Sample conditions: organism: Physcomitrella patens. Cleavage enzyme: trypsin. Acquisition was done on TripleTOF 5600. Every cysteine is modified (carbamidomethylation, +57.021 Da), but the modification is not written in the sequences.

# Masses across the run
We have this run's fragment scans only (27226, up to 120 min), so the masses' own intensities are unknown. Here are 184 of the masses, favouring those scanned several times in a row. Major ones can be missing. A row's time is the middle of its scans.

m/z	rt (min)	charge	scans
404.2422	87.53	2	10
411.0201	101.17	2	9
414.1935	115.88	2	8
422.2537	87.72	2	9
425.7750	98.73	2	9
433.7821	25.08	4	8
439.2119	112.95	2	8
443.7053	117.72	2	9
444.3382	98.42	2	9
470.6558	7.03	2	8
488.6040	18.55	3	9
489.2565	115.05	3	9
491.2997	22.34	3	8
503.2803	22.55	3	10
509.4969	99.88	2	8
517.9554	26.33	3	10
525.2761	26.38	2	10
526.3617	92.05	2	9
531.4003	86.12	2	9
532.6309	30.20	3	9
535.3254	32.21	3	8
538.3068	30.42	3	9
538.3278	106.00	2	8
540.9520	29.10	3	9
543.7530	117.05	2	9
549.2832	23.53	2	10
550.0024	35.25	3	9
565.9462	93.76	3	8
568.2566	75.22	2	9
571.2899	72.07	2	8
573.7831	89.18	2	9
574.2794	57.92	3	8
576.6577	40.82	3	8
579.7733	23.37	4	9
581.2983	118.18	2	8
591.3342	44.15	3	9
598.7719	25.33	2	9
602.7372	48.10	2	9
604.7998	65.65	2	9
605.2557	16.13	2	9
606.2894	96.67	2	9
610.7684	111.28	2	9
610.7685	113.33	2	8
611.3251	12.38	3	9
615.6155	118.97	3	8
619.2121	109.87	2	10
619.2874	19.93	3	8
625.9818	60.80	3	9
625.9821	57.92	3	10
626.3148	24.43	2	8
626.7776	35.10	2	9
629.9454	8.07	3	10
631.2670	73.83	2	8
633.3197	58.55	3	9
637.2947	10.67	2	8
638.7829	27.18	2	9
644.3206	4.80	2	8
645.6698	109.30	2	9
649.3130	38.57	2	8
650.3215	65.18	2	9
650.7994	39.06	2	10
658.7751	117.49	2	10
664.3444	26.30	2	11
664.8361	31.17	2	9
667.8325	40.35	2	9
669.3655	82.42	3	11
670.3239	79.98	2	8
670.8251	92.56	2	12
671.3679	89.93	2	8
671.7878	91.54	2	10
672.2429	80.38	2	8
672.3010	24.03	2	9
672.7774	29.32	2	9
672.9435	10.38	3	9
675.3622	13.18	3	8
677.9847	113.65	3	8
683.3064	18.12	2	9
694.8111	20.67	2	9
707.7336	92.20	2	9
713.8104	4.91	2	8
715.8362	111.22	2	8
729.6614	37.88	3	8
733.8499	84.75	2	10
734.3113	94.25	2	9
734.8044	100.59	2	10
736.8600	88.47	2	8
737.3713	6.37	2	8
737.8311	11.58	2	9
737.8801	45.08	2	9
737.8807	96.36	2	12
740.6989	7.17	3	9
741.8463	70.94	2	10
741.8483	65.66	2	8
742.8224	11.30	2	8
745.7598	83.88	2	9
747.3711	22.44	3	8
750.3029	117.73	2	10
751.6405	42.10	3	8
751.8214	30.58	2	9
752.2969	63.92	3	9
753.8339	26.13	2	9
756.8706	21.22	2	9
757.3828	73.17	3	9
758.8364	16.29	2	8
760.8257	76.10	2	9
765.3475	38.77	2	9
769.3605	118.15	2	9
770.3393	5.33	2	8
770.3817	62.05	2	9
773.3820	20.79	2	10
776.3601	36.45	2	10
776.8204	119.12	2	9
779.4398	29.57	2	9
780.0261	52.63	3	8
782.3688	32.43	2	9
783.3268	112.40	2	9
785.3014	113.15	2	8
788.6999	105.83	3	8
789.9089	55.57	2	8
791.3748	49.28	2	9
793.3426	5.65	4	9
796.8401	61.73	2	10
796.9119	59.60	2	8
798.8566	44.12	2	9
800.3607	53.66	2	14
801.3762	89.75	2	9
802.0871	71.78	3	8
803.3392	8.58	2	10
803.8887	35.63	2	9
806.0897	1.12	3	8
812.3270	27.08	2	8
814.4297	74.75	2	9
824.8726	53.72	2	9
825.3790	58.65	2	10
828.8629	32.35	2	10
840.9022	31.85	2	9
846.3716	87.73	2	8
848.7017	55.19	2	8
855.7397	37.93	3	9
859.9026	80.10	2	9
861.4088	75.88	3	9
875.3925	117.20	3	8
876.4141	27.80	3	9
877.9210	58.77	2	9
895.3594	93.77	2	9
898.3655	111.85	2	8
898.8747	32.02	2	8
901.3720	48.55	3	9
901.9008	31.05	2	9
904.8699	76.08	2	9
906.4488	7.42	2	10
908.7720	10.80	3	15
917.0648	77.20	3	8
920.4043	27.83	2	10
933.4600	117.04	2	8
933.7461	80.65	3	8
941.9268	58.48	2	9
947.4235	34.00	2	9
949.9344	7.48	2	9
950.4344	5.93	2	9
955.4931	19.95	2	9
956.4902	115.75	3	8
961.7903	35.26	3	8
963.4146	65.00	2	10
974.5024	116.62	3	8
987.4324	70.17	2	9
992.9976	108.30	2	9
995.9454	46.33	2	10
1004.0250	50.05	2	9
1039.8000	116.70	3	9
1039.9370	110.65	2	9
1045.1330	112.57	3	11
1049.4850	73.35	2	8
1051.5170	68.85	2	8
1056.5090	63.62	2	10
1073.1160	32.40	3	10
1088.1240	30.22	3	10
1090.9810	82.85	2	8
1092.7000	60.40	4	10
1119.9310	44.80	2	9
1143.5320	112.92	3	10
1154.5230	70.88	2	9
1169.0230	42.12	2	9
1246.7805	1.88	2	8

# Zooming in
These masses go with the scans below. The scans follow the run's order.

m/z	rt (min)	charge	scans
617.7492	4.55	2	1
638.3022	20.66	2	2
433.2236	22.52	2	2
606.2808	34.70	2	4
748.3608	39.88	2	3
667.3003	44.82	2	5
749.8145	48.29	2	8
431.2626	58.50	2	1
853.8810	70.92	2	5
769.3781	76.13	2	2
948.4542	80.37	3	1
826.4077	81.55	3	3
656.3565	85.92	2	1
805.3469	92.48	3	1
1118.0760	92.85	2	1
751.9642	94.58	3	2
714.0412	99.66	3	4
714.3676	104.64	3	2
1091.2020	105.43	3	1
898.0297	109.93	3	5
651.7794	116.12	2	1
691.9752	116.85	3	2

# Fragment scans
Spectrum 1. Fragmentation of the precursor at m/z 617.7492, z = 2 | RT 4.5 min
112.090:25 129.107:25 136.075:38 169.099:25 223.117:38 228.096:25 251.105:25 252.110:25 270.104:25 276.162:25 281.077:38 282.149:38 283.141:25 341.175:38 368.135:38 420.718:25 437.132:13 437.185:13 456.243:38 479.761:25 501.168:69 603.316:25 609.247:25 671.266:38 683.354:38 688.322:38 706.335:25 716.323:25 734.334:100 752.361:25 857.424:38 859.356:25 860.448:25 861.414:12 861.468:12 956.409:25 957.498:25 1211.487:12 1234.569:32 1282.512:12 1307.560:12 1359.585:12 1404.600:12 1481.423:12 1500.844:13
ID: YDPSTGIYGM(ox)D, confident
Matched peaks: immonium Y = 136.08, a2 = 251.11, y2 = 281.08, internal PSTGI = 456.24, y4 = 501.17, prec-NH3 2+ = 609.25, y6 = 671.27, b7-H2O = 716.32, b7 = 734.33, y8 = 859.36, y9 = 956.41

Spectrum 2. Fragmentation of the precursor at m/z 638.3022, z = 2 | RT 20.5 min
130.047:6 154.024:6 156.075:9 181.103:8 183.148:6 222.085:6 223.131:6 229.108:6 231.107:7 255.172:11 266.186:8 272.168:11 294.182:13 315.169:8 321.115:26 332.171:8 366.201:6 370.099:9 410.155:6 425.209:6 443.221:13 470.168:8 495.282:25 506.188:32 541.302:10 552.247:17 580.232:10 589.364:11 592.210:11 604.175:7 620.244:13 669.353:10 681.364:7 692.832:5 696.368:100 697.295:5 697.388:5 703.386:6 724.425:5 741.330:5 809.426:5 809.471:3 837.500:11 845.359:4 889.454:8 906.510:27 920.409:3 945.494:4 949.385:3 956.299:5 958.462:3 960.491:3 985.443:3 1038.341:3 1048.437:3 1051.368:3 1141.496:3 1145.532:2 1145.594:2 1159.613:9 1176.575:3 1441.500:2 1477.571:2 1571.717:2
ID: S(ph)TTPIPGVSSLH, unlikely; else STT(ph)PIPGVSSLH, unlikely; else ST(ph)TPIPGVSSLH, unlikely
The fragments leave the site open.
Matched peaks (first sequence): y1 = 156.08, b3 = 370.10, y4-H2O = 425.21, y4 = 443.22, y10-H2O 2+ = 495.28, b5 = 580.23, y7 = 696.37, y9 = 906.51, b9 = 920.41

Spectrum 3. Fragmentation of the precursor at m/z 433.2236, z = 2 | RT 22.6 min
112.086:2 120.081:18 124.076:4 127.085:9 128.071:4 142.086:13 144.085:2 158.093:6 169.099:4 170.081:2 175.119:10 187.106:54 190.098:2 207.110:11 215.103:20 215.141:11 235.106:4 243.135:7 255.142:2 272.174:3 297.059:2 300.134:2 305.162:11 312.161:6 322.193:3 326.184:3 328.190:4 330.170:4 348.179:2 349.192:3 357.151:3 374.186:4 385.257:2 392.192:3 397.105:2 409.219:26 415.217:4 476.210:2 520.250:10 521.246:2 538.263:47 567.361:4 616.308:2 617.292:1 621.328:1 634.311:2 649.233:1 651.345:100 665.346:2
ID: DVLESFR, confident
Matched peaks: immonium R-NH3 = 112.09, immonium F = 120.08, y1-NH3 = 158.09, y1 = 175.12, a2 = 187.11, b2 = 215.10, internal LE-CO = 215.14, internal SF = 235.11, internal LE = 243.14, y2-NH3 = 305.16, y2 = 322.19, b3 = 328.19, y3-NH3 = 392.19, y3 = 409.22, y4-H2O = 520.25, y4 = 538.26, y5-NH3 = 634.31, y5 = 651.35

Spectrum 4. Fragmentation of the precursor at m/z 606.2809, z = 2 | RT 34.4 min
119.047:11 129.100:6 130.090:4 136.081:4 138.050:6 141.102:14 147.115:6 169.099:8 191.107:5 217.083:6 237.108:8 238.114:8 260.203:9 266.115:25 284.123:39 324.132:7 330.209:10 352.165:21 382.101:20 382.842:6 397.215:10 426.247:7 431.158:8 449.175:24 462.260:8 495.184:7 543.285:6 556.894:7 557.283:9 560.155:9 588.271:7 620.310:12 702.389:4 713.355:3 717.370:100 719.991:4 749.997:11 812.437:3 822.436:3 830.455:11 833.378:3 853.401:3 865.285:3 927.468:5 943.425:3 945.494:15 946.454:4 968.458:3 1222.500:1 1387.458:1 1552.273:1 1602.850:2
ID: S(ph)VDLPSASDLK, confident
Matched peaks: y1 = 147.12, b2-H3PO4 = 169.10, b3-H3PO4 = 284.12, b3 = 382.10, b4-H3PO4 = 397.22, y4 = 462.26, b4 = 495.18, prec-H3PO4 2+ = 557.28, y7 = 717.37, y8-H2O = 812.44, y8 = 830.46, y9-H2O = 927.47, y9 = 945.49

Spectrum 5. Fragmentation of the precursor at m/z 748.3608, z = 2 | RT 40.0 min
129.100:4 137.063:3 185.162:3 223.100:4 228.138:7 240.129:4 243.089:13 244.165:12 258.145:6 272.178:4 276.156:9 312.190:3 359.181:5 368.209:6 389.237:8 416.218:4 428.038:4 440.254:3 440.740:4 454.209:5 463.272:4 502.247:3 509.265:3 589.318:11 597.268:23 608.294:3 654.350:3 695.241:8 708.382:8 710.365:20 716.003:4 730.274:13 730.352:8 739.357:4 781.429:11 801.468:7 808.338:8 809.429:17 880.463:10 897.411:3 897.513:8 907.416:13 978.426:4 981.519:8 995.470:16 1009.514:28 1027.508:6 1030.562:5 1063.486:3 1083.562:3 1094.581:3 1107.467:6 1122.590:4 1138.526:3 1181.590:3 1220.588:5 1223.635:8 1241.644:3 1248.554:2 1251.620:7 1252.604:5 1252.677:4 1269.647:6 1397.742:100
ID: RAAS(ph)NDLVAELEK, confident
Matched peaks: y2-H2O = 258.15, y2 = 276.16, b4-H3PO4 = 368.21, y3 = 389.24, b9-H3PO4 2+ = 440.74, b8 2+ = 454.21, y5 = 589.32, b6-H3PO4 = 597.27, b6 = 695.24, b7-H3PO4 = 710.37, prec-H2O 2+ = 739.36, y7 = 801.47, b7 = 808.34, b8-H3PO4 = 809.43, b9-H3PO4 = 880.46, b8 = 907.42, b9 = 978.43, b10-H3PO4 = 1009.51, y9 = 1030.56, b10 = 1107.47, b11-H3PO4 = 1122.59, b11 = 1220.59, y12-H3PO4 = 1241.64, b12-H3PO4 = 1251.62

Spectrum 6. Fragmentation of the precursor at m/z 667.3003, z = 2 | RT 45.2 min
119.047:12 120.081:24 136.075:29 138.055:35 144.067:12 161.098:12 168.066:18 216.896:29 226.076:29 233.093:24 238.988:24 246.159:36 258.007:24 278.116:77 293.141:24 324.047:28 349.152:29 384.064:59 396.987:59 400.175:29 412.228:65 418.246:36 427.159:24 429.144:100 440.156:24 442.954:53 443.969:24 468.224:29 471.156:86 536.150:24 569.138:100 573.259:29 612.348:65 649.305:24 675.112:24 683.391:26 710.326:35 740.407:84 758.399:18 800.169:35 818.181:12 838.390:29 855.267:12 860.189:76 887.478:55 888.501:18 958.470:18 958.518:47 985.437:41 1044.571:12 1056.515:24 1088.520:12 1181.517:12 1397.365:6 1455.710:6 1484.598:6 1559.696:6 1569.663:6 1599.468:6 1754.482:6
ID: YNAFGASLPS(ph)AR, confident
Matched peaks: immonium F = 120.08, immonium Y = 136.08, y2 = 246.16, b2 = 278.12, b3 = 349.15, y4-H3PO4 = 412.23, y6-H3PO4 = 612.35, y7-H3PO4 = 683.39, y6 = 710.33, y8-H3PO4 = 740.41, y8 = 838.39, y9-H3PO4 = 887.48, y10-H3PO4 = 958.52, y9 = 985.44, y10 = 1056.52

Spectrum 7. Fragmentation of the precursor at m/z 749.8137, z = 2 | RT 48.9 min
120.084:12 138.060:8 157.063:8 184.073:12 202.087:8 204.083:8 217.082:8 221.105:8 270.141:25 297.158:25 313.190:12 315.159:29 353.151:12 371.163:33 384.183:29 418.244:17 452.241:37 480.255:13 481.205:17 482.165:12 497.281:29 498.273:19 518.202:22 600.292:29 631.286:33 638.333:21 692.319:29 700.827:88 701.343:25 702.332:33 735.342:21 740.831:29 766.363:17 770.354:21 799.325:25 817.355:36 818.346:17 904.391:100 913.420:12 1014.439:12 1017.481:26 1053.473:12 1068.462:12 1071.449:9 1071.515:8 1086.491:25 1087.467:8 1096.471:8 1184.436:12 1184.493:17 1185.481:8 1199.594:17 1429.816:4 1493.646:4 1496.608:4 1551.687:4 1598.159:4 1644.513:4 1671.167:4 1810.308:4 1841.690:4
ID: NSLS(ph)LSDALM(ox)HTN, likely; else NS(ph)LSLSDALM(ox)HTN, unlikely
The fragments leave the site open.
Matched peaks (first sequence): b2-H2O = 184.07, y2-NH3 = 217.08, b3-H2O = 297.16, y3-H2O = 353.15, y3 = 371.16, b4-H3PO4 = 384.18, internal SLS(ph)L = 481.21, b4 = 482.17, b5-H3PO4 = 497.28, y4 = 518.20, y11-H3PO4 2+ = 600.29, y5 = 631.29, prec-H3PO4 2+ = 700.83, y6 = 702.33, b8-H3PO4 = 770.35, y7-H2O = 799.33, y7 = 817.36, y8 = 904.39, y9 = 1017.48, y10-H3PO4 = 1086.49, y11-H3PO4 = 1199.59

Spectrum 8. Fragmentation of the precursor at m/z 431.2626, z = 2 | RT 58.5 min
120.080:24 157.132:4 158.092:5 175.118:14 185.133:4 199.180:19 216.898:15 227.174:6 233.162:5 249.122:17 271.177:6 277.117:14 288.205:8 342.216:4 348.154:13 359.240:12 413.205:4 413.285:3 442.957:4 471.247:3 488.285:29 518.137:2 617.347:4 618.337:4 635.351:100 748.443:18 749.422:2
ID: LLFEALR, confident
Matched peaks: immonium F = 120.08, y1-NH3 = 158.09, y1 = 175.12, a2 = 199.18, b2 = 227.17, internal FE-CO = 249.12, y2-NH3 = 271.18, internal FE = 277.12, y2 = 288.21, y3-NH3 = 342.22, internal FEA = 348.15, y3 = 359.24, y4-NH3 = 471.25, y4 = 488.29, y5-H2O = 617.35, y5-NH3 = 618.34, y5 = 635.35, y6 = 748.44

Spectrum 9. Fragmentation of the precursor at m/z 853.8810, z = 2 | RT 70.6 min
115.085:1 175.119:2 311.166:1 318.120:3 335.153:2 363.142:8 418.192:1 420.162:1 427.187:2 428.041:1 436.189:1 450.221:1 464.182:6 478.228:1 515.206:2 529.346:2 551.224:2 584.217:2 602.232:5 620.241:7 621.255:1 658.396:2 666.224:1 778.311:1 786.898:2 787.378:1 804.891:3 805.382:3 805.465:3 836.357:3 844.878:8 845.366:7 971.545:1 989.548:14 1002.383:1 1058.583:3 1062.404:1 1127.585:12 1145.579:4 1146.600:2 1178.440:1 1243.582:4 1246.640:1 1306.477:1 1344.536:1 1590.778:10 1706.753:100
ID: (pyro)-QNHTSS(ph)PSFEQLIR, confident
Matched peaks: y1 = 175.12, b3 = 363.14, y4 = 529.35, b5 = 551.22, b6-H3PO4 = 620.24, y5 = 658.40, prec-H3PO4 2+ = 804.89, y6 = 805.47, prec-H2O 2+ = 844.88, prec-NH3 2+ = 845.37, y8-H2O = 971.55, y8 = 989.55, y9-H3PO4 = 1058.58, y10 = 1243.58, y11-H3PO4 = 1246.64, b11 = 1306.48, prec = 1706.75

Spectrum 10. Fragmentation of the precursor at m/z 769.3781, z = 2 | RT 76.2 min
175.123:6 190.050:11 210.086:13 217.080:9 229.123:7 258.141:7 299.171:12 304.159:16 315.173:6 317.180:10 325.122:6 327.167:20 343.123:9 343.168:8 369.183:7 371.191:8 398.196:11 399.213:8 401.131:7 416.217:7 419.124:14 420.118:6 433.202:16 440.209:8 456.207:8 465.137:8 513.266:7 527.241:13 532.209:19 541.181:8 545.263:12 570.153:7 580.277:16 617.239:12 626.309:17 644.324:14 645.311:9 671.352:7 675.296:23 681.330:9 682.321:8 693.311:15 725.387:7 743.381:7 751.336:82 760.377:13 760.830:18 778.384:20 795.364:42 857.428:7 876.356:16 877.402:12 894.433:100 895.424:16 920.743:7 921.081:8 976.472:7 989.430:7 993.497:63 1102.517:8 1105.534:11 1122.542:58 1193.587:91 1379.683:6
ID: ASSVAQ(deam)VVNTFEER, confident
Matched peaks: y2 = 304.16, b4-H2O = 327.17, b5-H2O = 398.20, b5 = 416.22, y3 = 433.20, b6-H2O = 527.24, b6 = 545.26, y4 = 580.28, b7-H2O = 626.31, b7 = 644.32, y5 = 681.33, b8-H2O = 725.39, b8 = 743.38, prec-H2O 2+ = 760.38, y6 = 795.36, b9 = 857.43, y7-NH3 = 877.40, y7 = 894.43, y8-NH3 = 976.47, y8 = 993.50, b11 = 1105.53, y9 = 1122.54, y10 = 1193.59, y12 = 1379.68

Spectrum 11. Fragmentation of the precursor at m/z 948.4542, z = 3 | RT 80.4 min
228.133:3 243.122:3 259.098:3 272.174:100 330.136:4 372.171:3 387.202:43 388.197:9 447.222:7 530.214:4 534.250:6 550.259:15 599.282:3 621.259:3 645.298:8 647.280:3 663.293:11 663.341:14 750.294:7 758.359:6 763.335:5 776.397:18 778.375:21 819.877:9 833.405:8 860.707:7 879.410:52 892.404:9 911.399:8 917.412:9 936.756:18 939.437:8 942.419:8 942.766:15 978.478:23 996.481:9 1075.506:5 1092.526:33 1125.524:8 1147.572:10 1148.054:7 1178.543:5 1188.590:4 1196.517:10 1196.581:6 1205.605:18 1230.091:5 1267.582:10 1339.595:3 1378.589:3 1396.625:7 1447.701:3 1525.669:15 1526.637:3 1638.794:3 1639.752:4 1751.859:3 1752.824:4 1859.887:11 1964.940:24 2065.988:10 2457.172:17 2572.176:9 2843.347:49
ID: SVLM(ox)SEIGYEAAEEILNVTDLYDPR, probable
Matched peaks: internal LN = 228.13, y2 = 272.17, y3 = 387.20, b4 = 447.22, b5 = 534.25, y4 = 550.26, b6-H2O = 645.30, b6 = 663.29, y5 = 663.34, b7 = 776.40, y6 = 778.38, b8 = 833.41, y7 = 879.41, prec-NH3 3+ = 942.77, y8 = 978.48, b9 = 996.48, y9-NH3 = 1075.51, y9 = 1092.53, b10 = 1125.52, b11-H2O = 1178.54, y10-NH3 = 1188.59, y10 = 1205.61, b12 = 1267.58, b13 = 1396.63, b14 = 1525.67, b16 = 1751.86, b18 = 1964.94, b19 = 2065.99, b22 = 2457.17, b23 = 2572.18, prec = 2843.35

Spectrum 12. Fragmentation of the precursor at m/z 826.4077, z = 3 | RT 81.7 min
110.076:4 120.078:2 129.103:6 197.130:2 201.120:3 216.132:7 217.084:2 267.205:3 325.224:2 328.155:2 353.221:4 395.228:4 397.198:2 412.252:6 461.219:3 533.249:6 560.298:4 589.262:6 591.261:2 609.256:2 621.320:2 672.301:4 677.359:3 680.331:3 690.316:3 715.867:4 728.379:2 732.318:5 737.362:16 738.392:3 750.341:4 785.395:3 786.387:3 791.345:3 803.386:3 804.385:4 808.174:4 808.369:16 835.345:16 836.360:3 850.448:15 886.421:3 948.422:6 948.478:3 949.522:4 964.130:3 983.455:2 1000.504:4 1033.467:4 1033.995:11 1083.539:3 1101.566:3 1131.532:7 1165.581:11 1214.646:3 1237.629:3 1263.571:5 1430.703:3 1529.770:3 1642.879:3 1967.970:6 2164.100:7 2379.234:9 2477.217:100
ID: SKPVPFSEQTISEVLGAS(ph)NHAAK, probable
Matched peaks: immonium F = 120.08, y1-H2O = 129.10, y2-NH3 = 201.12, b2 = 216.13, internal KPV = 325.22, b4-NH3 = 395.23, b4 = 412.25, internal PFSEQ = 589.26, y13-NH3 2+ = 680.33, b13 2+ = 715.87, y8-H3PO4 = 737.36, y15 2+ = 803.39, y8 = 835.35, b16 2+ = 850.45, y9 = 948.42, y10-H3PO4 = 949.52, b9 = 1000.50, y19 2+ = 1033.47, b10-H2O = 1083.54, b10 = 1101.57, y21 2+ = 1131.53, y12-H3PO4 = 1165.58, b11 = 1214.65, y12 = 1263.57, b13 = 1430.70, b14 = 1529.77, b15 = 1642.88, y19-H3PO4 = 1967.97, y21-H3PO4 = 2164.10

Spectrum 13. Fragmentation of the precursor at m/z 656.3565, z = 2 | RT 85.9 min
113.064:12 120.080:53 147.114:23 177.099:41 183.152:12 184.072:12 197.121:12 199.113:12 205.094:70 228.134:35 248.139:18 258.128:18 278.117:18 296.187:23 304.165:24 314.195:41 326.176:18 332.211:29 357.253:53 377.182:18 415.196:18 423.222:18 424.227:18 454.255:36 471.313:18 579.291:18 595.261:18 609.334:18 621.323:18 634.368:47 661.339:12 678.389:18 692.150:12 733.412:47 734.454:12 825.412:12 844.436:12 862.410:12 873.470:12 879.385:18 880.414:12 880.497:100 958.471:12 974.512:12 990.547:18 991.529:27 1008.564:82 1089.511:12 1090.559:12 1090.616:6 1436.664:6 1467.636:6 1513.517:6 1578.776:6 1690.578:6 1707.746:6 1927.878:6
ID: GFVQFVYNPIK, confident
Matched peaks: immonium F = 120.08, y1 = 147.11, b2 = 205.09, internal VQ = 228.13, internal YN = 278.12, b3 = 304.17, y3 = 357.25, internal VYN = 377.18, b4-NH3 = 415.20, b5 = 579.29, y5 = 634.37, b6-NH3 = 661.34, y6 = 733.41, y7 = 880.50, y8-NH3 = 991.53, y8 = 1008.56

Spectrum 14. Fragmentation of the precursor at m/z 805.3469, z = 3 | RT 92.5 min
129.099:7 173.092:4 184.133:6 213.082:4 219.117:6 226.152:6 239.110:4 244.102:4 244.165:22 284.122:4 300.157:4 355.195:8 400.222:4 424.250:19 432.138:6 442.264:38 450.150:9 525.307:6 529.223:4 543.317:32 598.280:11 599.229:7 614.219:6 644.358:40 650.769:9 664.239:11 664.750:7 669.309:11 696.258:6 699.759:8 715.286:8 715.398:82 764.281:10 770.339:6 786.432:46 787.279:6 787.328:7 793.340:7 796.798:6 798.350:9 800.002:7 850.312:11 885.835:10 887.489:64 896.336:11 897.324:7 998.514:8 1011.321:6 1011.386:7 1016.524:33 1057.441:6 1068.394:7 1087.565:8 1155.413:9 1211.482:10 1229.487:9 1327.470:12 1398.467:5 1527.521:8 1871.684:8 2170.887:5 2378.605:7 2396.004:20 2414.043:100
ID: AKAES(ph)EAEDGSGDAETAATTPTPK, confident
Matched peaks: internal TA = 173.09, y2 = 244.17, internal TTP = 300.16, b4 = 400.22, y4-H2O = 424.25, y4 = 442.26, y5-H2O = 525.31, b11-H3PO4 2+ = 529.22, y5 = 543.32, b6-H3PO4 = 598.28, y6 = 644.36, b14-H3PO4 2+ = 650.77, b13 2+ = 664.24, b7-H3PO4 = 669.31, b6 = 696.26, b14 2+ = 699.76, b15-H3PO4 2+ = 715.29, y7 = 715.40, b15 2+ = 764.28, y8 = 786.43, b8-H3PO4 = 798.35, b17 2+ = 850.31, b18 2+ = 885.84, y9 = 887.49, b8 = 896.34, y10-H2O = 998.51, b9 = 1011.39, y10 = 1016.52, b11-H3PO4 = 1057.44, b10 = 1068.39, y11 = 1087.57, b11 = 1155.41, b13-H3PO4 = 1229.49, b13 = 1327.47, b15 = 1527.52, b19 = 1871.68, b22 = 2170.89

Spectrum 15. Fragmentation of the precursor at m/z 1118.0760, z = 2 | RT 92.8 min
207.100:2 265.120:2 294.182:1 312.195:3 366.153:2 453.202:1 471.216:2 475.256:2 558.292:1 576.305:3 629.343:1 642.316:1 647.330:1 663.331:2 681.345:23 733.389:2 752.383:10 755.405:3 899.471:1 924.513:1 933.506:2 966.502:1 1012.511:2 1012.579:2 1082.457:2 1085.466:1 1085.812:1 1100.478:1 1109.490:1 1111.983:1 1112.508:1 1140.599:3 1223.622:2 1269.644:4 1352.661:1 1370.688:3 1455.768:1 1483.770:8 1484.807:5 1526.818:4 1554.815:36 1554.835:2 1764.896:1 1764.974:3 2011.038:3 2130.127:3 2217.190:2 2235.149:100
ID: RVEEQLGSLQETLAPITYTS, confident
Matched peaks: y2 = 207.10, internal TY = 265.12, y4-H2O = 453.20, y4 = 471.22, internal PITY = 475.26, internal PITYT = 576.31, b5 = 642.32, y6-H2O = 663.33, y6 = 681.35, b13-H2O 2+ = 733.39, y7 = 752.38, b6 = 755.41, b8 = 899.47, b17-H2O 2+ = 924.51, b17 2+ = 933.51, y9 = 966.50, b10 = 1140.60, y11 = 1223.62, b11 = 1269.64, b12-H2O = 1352.66, b12 = 1370.69, b13 = 1483.77, a14 = 1526.82, b14 = 1554.82, b16 = 1764.97, b18-H2O = 2011.04, b19 = 2130.13, prec = 2235.15

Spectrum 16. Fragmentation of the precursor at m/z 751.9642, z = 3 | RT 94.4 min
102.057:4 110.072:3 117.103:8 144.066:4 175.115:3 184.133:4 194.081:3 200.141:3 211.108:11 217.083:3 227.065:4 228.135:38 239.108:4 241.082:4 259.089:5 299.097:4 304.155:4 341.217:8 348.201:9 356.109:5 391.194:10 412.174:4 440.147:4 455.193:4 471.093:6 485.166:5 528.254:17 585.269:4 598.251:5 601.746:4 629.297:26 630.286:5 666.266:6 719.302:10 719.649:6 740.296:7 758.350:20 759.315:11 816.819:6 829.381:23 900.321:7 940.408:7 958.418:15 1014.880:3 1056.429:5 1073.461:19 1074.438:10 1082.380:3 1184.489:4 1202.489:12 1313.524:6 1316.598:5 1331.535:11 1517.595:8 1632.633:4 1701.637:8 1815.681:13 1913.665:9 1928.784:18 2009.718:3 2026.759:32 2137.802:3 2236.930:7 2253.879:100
ID: VQLNS(ph)DGEEEDEAETHSER, confident
Matched peaks: immonium H = 110.07, a2 = 200.14, b2-NH3 = 211.11, internal SE = 217.08, b2 = 228.14, b3 = 341.22, y3 = 391.19, y4 = 528.25, y10 2+ = 601.75, y5 = 629.30, y11 2+ = 666.27, prec-H3PO4 3+ = 719.30, y6 = 758.35, y13 2+ = 759.32, y14 2+ = 816.82, y7 = 829.38, y15 2+ = 900.32, y8-H2O = 940.41, y8 = 958.42, y9-NH3 = 1056.43, y9 = 1073.46, y10-H2O = 1184.49, y10 = 1202.49, y11-H2O = 1313.52, y11 = 1331.54, y13 = 1517.60, y14 = 1632.63, y15-H3PO4 = 1701.64, y16-H3PO4 = 1815.68, y16 = 1913.67, y17-H3PO4 = 1928.78, y17-NH3 = 2009.72, y17 = 2026.76, y18-NH3 = 2137.80, prec = 2253.88

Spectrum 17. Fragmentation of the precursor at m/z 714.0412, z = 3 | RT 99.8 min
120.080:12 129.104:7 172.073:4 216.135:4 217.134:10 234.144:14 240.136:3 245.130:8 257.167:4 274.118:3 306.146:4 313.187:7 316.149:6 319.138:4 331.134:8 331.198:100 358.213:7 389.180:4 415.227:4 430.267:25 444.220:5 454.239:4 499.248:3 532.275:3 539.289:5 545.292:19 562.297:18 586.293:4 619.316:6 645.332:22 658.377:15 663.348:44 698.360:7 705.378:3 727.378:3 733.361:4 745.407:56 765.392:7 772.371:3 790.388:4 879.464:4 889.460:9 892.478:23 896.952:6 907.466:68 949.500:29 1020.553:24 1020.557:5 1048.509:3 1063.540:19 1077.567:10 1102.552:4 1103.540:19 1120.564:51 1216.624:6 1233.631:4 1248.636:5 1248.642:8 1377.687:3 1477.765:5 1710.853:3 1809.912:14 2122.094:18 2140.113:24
ID: KQTGFTPFIGNGFSLDVPSK, confident
Matched peaks: b2-H2O 2+ = 120.08, internal GN = 172.07, y2-H2O = 216.14, internal PF-CO = 217.13, y2 = 234.14, b2-NH3 = 240.14, internal PF = 245.13, internal TGF = 306.15, y3-H2O = 313.19, internal SLD = 316.15, internal NGF = 319.14, y3 = 331.20, b3 = 358.21, b4 = 415.23, y4 = 430.27, b8 2+ = 454.24, y10 2+ = 532.28, b10 2+ = 539.29, y5 = 545.29, b5 = 562.30, b6-H2O = 645.33, y6 = 658.38, b6 = 663.35, b13 2+ = 698.36, b14-NH3 2+ = 733.36, y7 = 745.41, b8-H2O = 889.46, y8 = 892.48, b17-NH3 2+ = 896.95, b8 = 907.47, y9 = 949.50, b9 = 1020.55, y10 = 1063.54, b10 = 1077.57, y11-H2O = 1102.55, y11-NH3 = 1103.54, y11 = 1120.56, y12-NH3 = 1216.62, b12 = 1248.64, b13-H2O = 1377.69, y14 = 1477.77, b16 = 1710.85, b17 = 1809.91, prec = 2140.11

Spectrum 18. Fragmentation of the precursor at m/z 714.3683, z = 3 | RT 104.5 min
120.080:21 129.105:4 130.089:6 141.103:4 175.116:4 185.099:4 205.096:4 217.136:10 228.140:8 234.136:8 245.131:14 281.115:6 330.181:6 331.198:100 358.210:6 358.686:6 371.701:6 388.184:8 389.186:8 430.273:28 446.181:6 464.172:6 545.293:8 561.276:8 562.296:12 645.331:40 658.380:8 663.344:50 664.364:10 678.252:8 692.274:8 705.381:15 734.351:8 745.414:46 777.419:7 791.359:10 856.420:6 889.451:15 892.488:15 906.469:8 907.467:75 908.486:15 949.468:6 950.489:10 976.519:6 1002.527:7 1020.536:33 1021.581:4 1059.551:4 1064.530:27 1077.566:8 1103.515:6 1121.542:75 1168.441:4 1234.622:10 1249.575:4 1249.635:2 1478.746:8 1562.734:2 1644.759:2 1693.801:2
Compared with scan 17, the neutral mass is about 0.98 Da heavier. Recurring here: that scan's b9, b10, y3, y4, y5, y6, y7 and y8. Shifted by that mass: that scan's b12 to 1249.64, y10 to 1064.53, y11 to 1121.54, y14 to 1478.75.
ID: KQTGFTPFIGN(deam)GFSLDVPSK, likely
Matched peaks: b2-H2O 2+ = 120.08, internal GF = 205.10, y3 = 331.20, b3 = 358.21, b7-H2O 2+ = 371.70, y4 = 430.27, y5 = 545.29, y11 2+ = 561.28, b5 = 562.30, b6-H2O = 645.33, y6 = 658.38, b6 = 663.34, y7 = 745.41, b16 2+ = 856.42, b8-H2O = 889.45, y8 = 892.49, b8 = 907.47, b9-H2O = 1002.53, b9 = 1020.54, b10-H2O = 1059.55, y10 = 1064.53, b10 = 1077.57, y11-H2O = 1103.52, y11 = 1121.54, y12 = 1234.62, b12 = 1249.64, y14 = 1478.75, b16-H2O = 1693.80

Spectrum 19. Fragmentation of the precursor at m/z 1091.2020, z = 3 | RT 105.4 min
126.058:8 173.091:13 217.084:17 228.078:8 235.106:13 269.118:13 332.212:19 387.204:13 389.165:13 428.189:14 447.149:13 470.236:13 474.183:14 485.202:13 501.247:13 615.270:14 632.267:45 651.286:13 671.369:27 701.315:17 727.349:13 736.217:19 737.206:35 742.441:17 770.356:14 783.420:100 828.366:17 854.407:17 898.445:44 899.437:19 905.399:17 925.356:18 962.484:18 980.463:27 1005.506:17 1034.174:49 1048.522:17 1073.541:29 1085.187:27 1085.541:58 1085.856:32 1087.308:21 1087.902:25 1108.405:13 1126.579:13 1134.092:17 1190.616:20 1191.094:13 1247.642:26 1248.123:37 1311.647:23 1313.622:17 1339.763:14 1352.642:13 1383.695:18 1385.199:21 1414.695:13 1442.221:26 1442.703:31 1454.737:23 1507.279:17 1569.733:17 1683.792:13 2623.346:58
ID: TASEGGFQNNAVATAAVLDAASVEVN(deam)GRPYYK, probable
Matched peaks: b2 = 173.09, b4 = 389.17, internal QNNA = 428.19, b6-H2O = 485.20, b7-H2O = 632.27, y6 = 783.42, y7 = 898.45, y18 2+ = 962.48, y20 2+ = 1048.52, prec-H2O 3+ = 1085.19, prec-NH3 3+ = 1085.54, y23 2+ = 1190.62, y24 2+ = 1247.64, y25 2+ = 1311.65, y12 = 1383.70, y26 2+ = 1385.20, y28 2+ = 1442.22, y13 = 1454.74, y14 = 1569.73

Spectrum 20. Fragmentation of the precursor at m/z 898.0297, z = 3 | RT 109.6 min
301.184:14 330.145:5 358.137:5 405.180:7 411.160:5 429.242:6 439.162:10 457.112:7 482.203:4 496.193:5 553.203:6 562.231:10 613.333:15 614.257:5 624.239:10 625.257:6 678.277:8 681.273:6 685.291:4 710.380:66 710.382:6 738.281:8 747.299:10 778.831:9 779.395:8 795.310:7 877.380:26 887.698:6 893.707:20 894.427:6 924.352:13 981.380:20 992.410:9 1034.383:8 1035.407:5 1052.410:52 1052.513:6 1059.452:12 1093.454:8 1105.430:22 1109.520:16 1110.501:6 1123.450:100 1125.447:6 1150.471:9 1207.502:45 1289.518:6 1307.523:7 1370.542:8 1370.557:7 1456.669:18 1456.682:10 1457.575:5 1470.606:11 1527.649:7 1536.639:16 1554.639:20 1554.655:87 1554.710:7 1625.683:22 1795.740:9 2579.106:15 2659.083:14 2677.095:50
ID: MYQGGAGGAAGGAPSY(ph)GGDDDAAPSGAGPK as its M+2 isotope, unlikely; else MYQGGAGGAAGGAPS(ph)YGGDDDAAPSGAGPK as its M+2 isotope, unlikely
The fragments leave the site open.
Matched peaks (first sequence): y3 = 301.18, y5 = 429.24, y7 = 613.33, y27-H2O 2+ = 1125.45, y15 = 1457.58

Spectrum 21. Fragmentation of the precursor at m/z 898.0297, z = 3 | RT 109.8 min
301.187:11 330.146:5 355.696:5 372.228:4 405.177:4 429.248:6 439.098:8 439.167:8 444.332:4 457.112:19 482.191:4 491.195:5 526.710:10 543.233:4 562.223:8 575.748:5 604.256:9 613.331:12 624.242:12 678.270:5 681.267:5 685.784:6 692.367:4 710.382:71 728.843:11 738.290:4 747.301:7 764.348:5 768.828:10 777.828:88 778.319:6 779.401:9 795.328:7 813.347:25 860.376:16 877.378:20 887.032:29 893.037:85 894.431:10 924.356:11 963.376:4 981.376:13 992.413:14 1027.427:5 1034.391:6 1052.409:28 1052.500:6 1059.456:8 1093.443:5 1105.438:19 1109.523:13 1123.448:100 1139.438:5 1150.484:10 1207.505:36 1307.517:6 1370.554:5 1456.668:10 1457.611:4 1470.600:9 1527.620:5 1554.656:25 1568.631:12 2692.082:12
ID: MYQGGAGGAAGGAPS(ph)YGGDDDAAPSGAGPK as its M+2 isotope, unlikely; else MYQGGAGGAAGGAPSY(ph)GGDDDAAPSGAGPK as its M+2 isotope, unlikely
The fragments leave the site open.
Matched peaks (first sequence): y3 = 301.19, y4 = 372.23, y5 = 429.25, y7 = 613.33

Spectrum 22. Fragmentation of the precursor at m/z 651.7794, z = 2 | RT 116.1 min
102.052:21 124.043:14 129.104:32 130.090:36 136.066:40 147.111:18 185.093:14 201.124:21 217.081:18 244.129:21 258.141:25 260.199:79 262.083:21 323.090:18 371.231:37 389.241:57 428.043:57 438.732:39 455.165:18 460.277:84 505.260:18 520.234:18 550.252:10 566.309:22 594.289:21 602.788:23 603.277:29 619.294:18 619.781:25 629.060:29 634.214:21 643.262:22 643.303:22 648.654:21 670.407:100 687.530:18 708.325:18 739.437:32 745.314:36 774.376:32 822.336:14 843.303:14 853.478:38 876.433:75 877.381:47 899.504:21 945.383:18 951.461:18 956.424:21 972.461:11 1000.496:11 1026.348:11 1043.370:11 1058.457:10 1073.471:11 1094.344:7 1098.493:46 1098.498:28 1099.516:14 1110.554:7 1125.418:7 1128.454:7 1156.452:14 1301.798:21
ID: GM(ox)M(ox)NS(ph)PIAELK, confident
Matched peaks: y1-H2O = 129.10, y1 = 147.11, y2 = 260.20, y3-H2O = 371.23, y3 = 389.24, y4 = 460.28, prec-H3PO4 2+ = 602.79, prec-CH4SO 2+ = 619.78, prec-NH3 2+ = 643.26, y6 = 670.41, y7-H3PO4 = 739.44, b7-H3PO4 = 745.31, y8-H3PO4 = 853.48, b9-H3PO4 = 945.38, y8 = 951.46, y9-H3PO4 = 1000.50, b9-NH3 = 1026.35, b9 = 1043.37, b10-H3PO4 = 1058.46, y9 = 1098.49, a10 = 1128.45, b10 = 1156.45

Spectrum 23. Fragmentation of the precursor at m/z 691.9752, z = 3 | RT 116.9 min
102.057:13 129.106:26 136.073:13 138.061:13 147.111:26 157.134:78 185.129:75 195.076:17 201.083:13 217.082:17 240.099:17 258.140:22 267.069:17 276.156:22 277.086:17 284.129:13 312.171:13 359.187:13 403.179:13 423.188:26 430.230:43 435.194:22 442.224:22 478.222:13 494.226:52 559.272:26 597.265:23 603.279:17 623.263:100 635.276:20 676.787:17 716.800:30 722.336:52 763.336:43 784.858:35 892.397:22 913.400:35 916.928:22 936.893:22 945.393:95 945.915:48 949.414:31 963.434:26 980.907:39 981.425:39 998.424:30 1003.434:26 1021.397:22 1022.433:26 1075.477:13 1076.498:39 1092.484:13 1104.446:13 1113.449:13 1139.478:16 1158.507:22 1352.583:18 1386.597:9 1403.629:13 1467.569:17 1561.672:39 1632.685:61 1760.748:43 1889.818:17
ID: LAEQAERYDEM(ox)VEAM(ox)EK, confident
Matched peaks: immonium Y = 136.07, y1 = 147.11, a2 = 157.13, b2 = 185.13, y2-H2O = 258.14, y2 = 276.16, internal EM(ox) = 277.09, y3 = 423.19, y4-CH4SO = 430.23, y7 2+ = 435.19, b4 = 442.22, y4 = 494.23, y5-CH4SO = 559.27, b10 2+ = 603.28, y5 = 623.26, b11 2+ = 676.79, y11 2+ = 716.80, y6 = 722.34, y15-CH4SO 2+ = 913.40, y15-NH3 2+ = 936.89, y15 2+ = 945.39, y16 2+ = 980.91, y8 = 998.42, b9 = 1076.50, y9 = 1113.45, b11 = 1352.58, y12 = 1561.67, y13 = 1632.69, y14 = 1760.75, y15 = 1889.82

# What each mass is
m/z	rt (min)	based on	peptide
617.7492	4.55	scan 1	YDPSTGIYGM(ox)D
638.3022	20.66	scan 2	S(ph)TTPIPGVSSLH (only a guess)
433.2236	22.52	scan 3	DVLESFR
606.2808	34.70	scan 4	S(ph)VDLPSASDLK
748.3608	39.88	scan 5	RAAS(ph)NDLVAELEK
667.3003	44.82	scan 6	YNAFGASLPS(ph)AR
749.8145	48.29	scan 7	NSLS(ph)LSDALM(ox)HTN (site uncertain)
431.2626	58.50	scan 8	LLFEALR
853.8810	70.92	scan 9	(pyro)-QNHTSS(ph)PSFEQLIR
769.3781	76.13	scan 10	ASSVAQ(deam)VVNTFEER
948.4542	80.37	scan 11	SVLM(ox)SEIGYEAAEEILNVTDLYDPR
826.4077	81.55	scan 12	SKPVPFSEQTISEVLGAS(ph)NHAAK
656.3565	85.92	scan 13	GFVQFVYNPIK
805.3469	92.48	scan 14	AKAES(ph)EAEDGSGDAETAATTPTPK
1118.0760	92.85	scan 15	RVEEQLGSLQETLAPITYTS
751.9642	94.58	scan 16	VQLNS(ph)DGEEEDEAETHSER
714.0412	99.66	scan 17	KQTGFTPFIGNGFSLDVPSK
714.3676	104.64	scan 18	KQTGFTPFIGN(deam)GFSLDVPSK (uncertain)
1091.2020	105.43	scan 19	TASEGGFQNNAVATAAVLDAASVEVN(deam)GRPYYK
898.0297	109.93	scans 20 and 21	MYQGGAGGAAGGAPS(ph)YGGDDDAAPSGAGPK as its M+2 isotope (only a guess)
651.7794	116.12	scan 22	GM(ox)M(ox)NS(ph)PIAELK
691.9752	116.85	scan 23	LAEQAERYDEM(ox)VEAM(ox)EK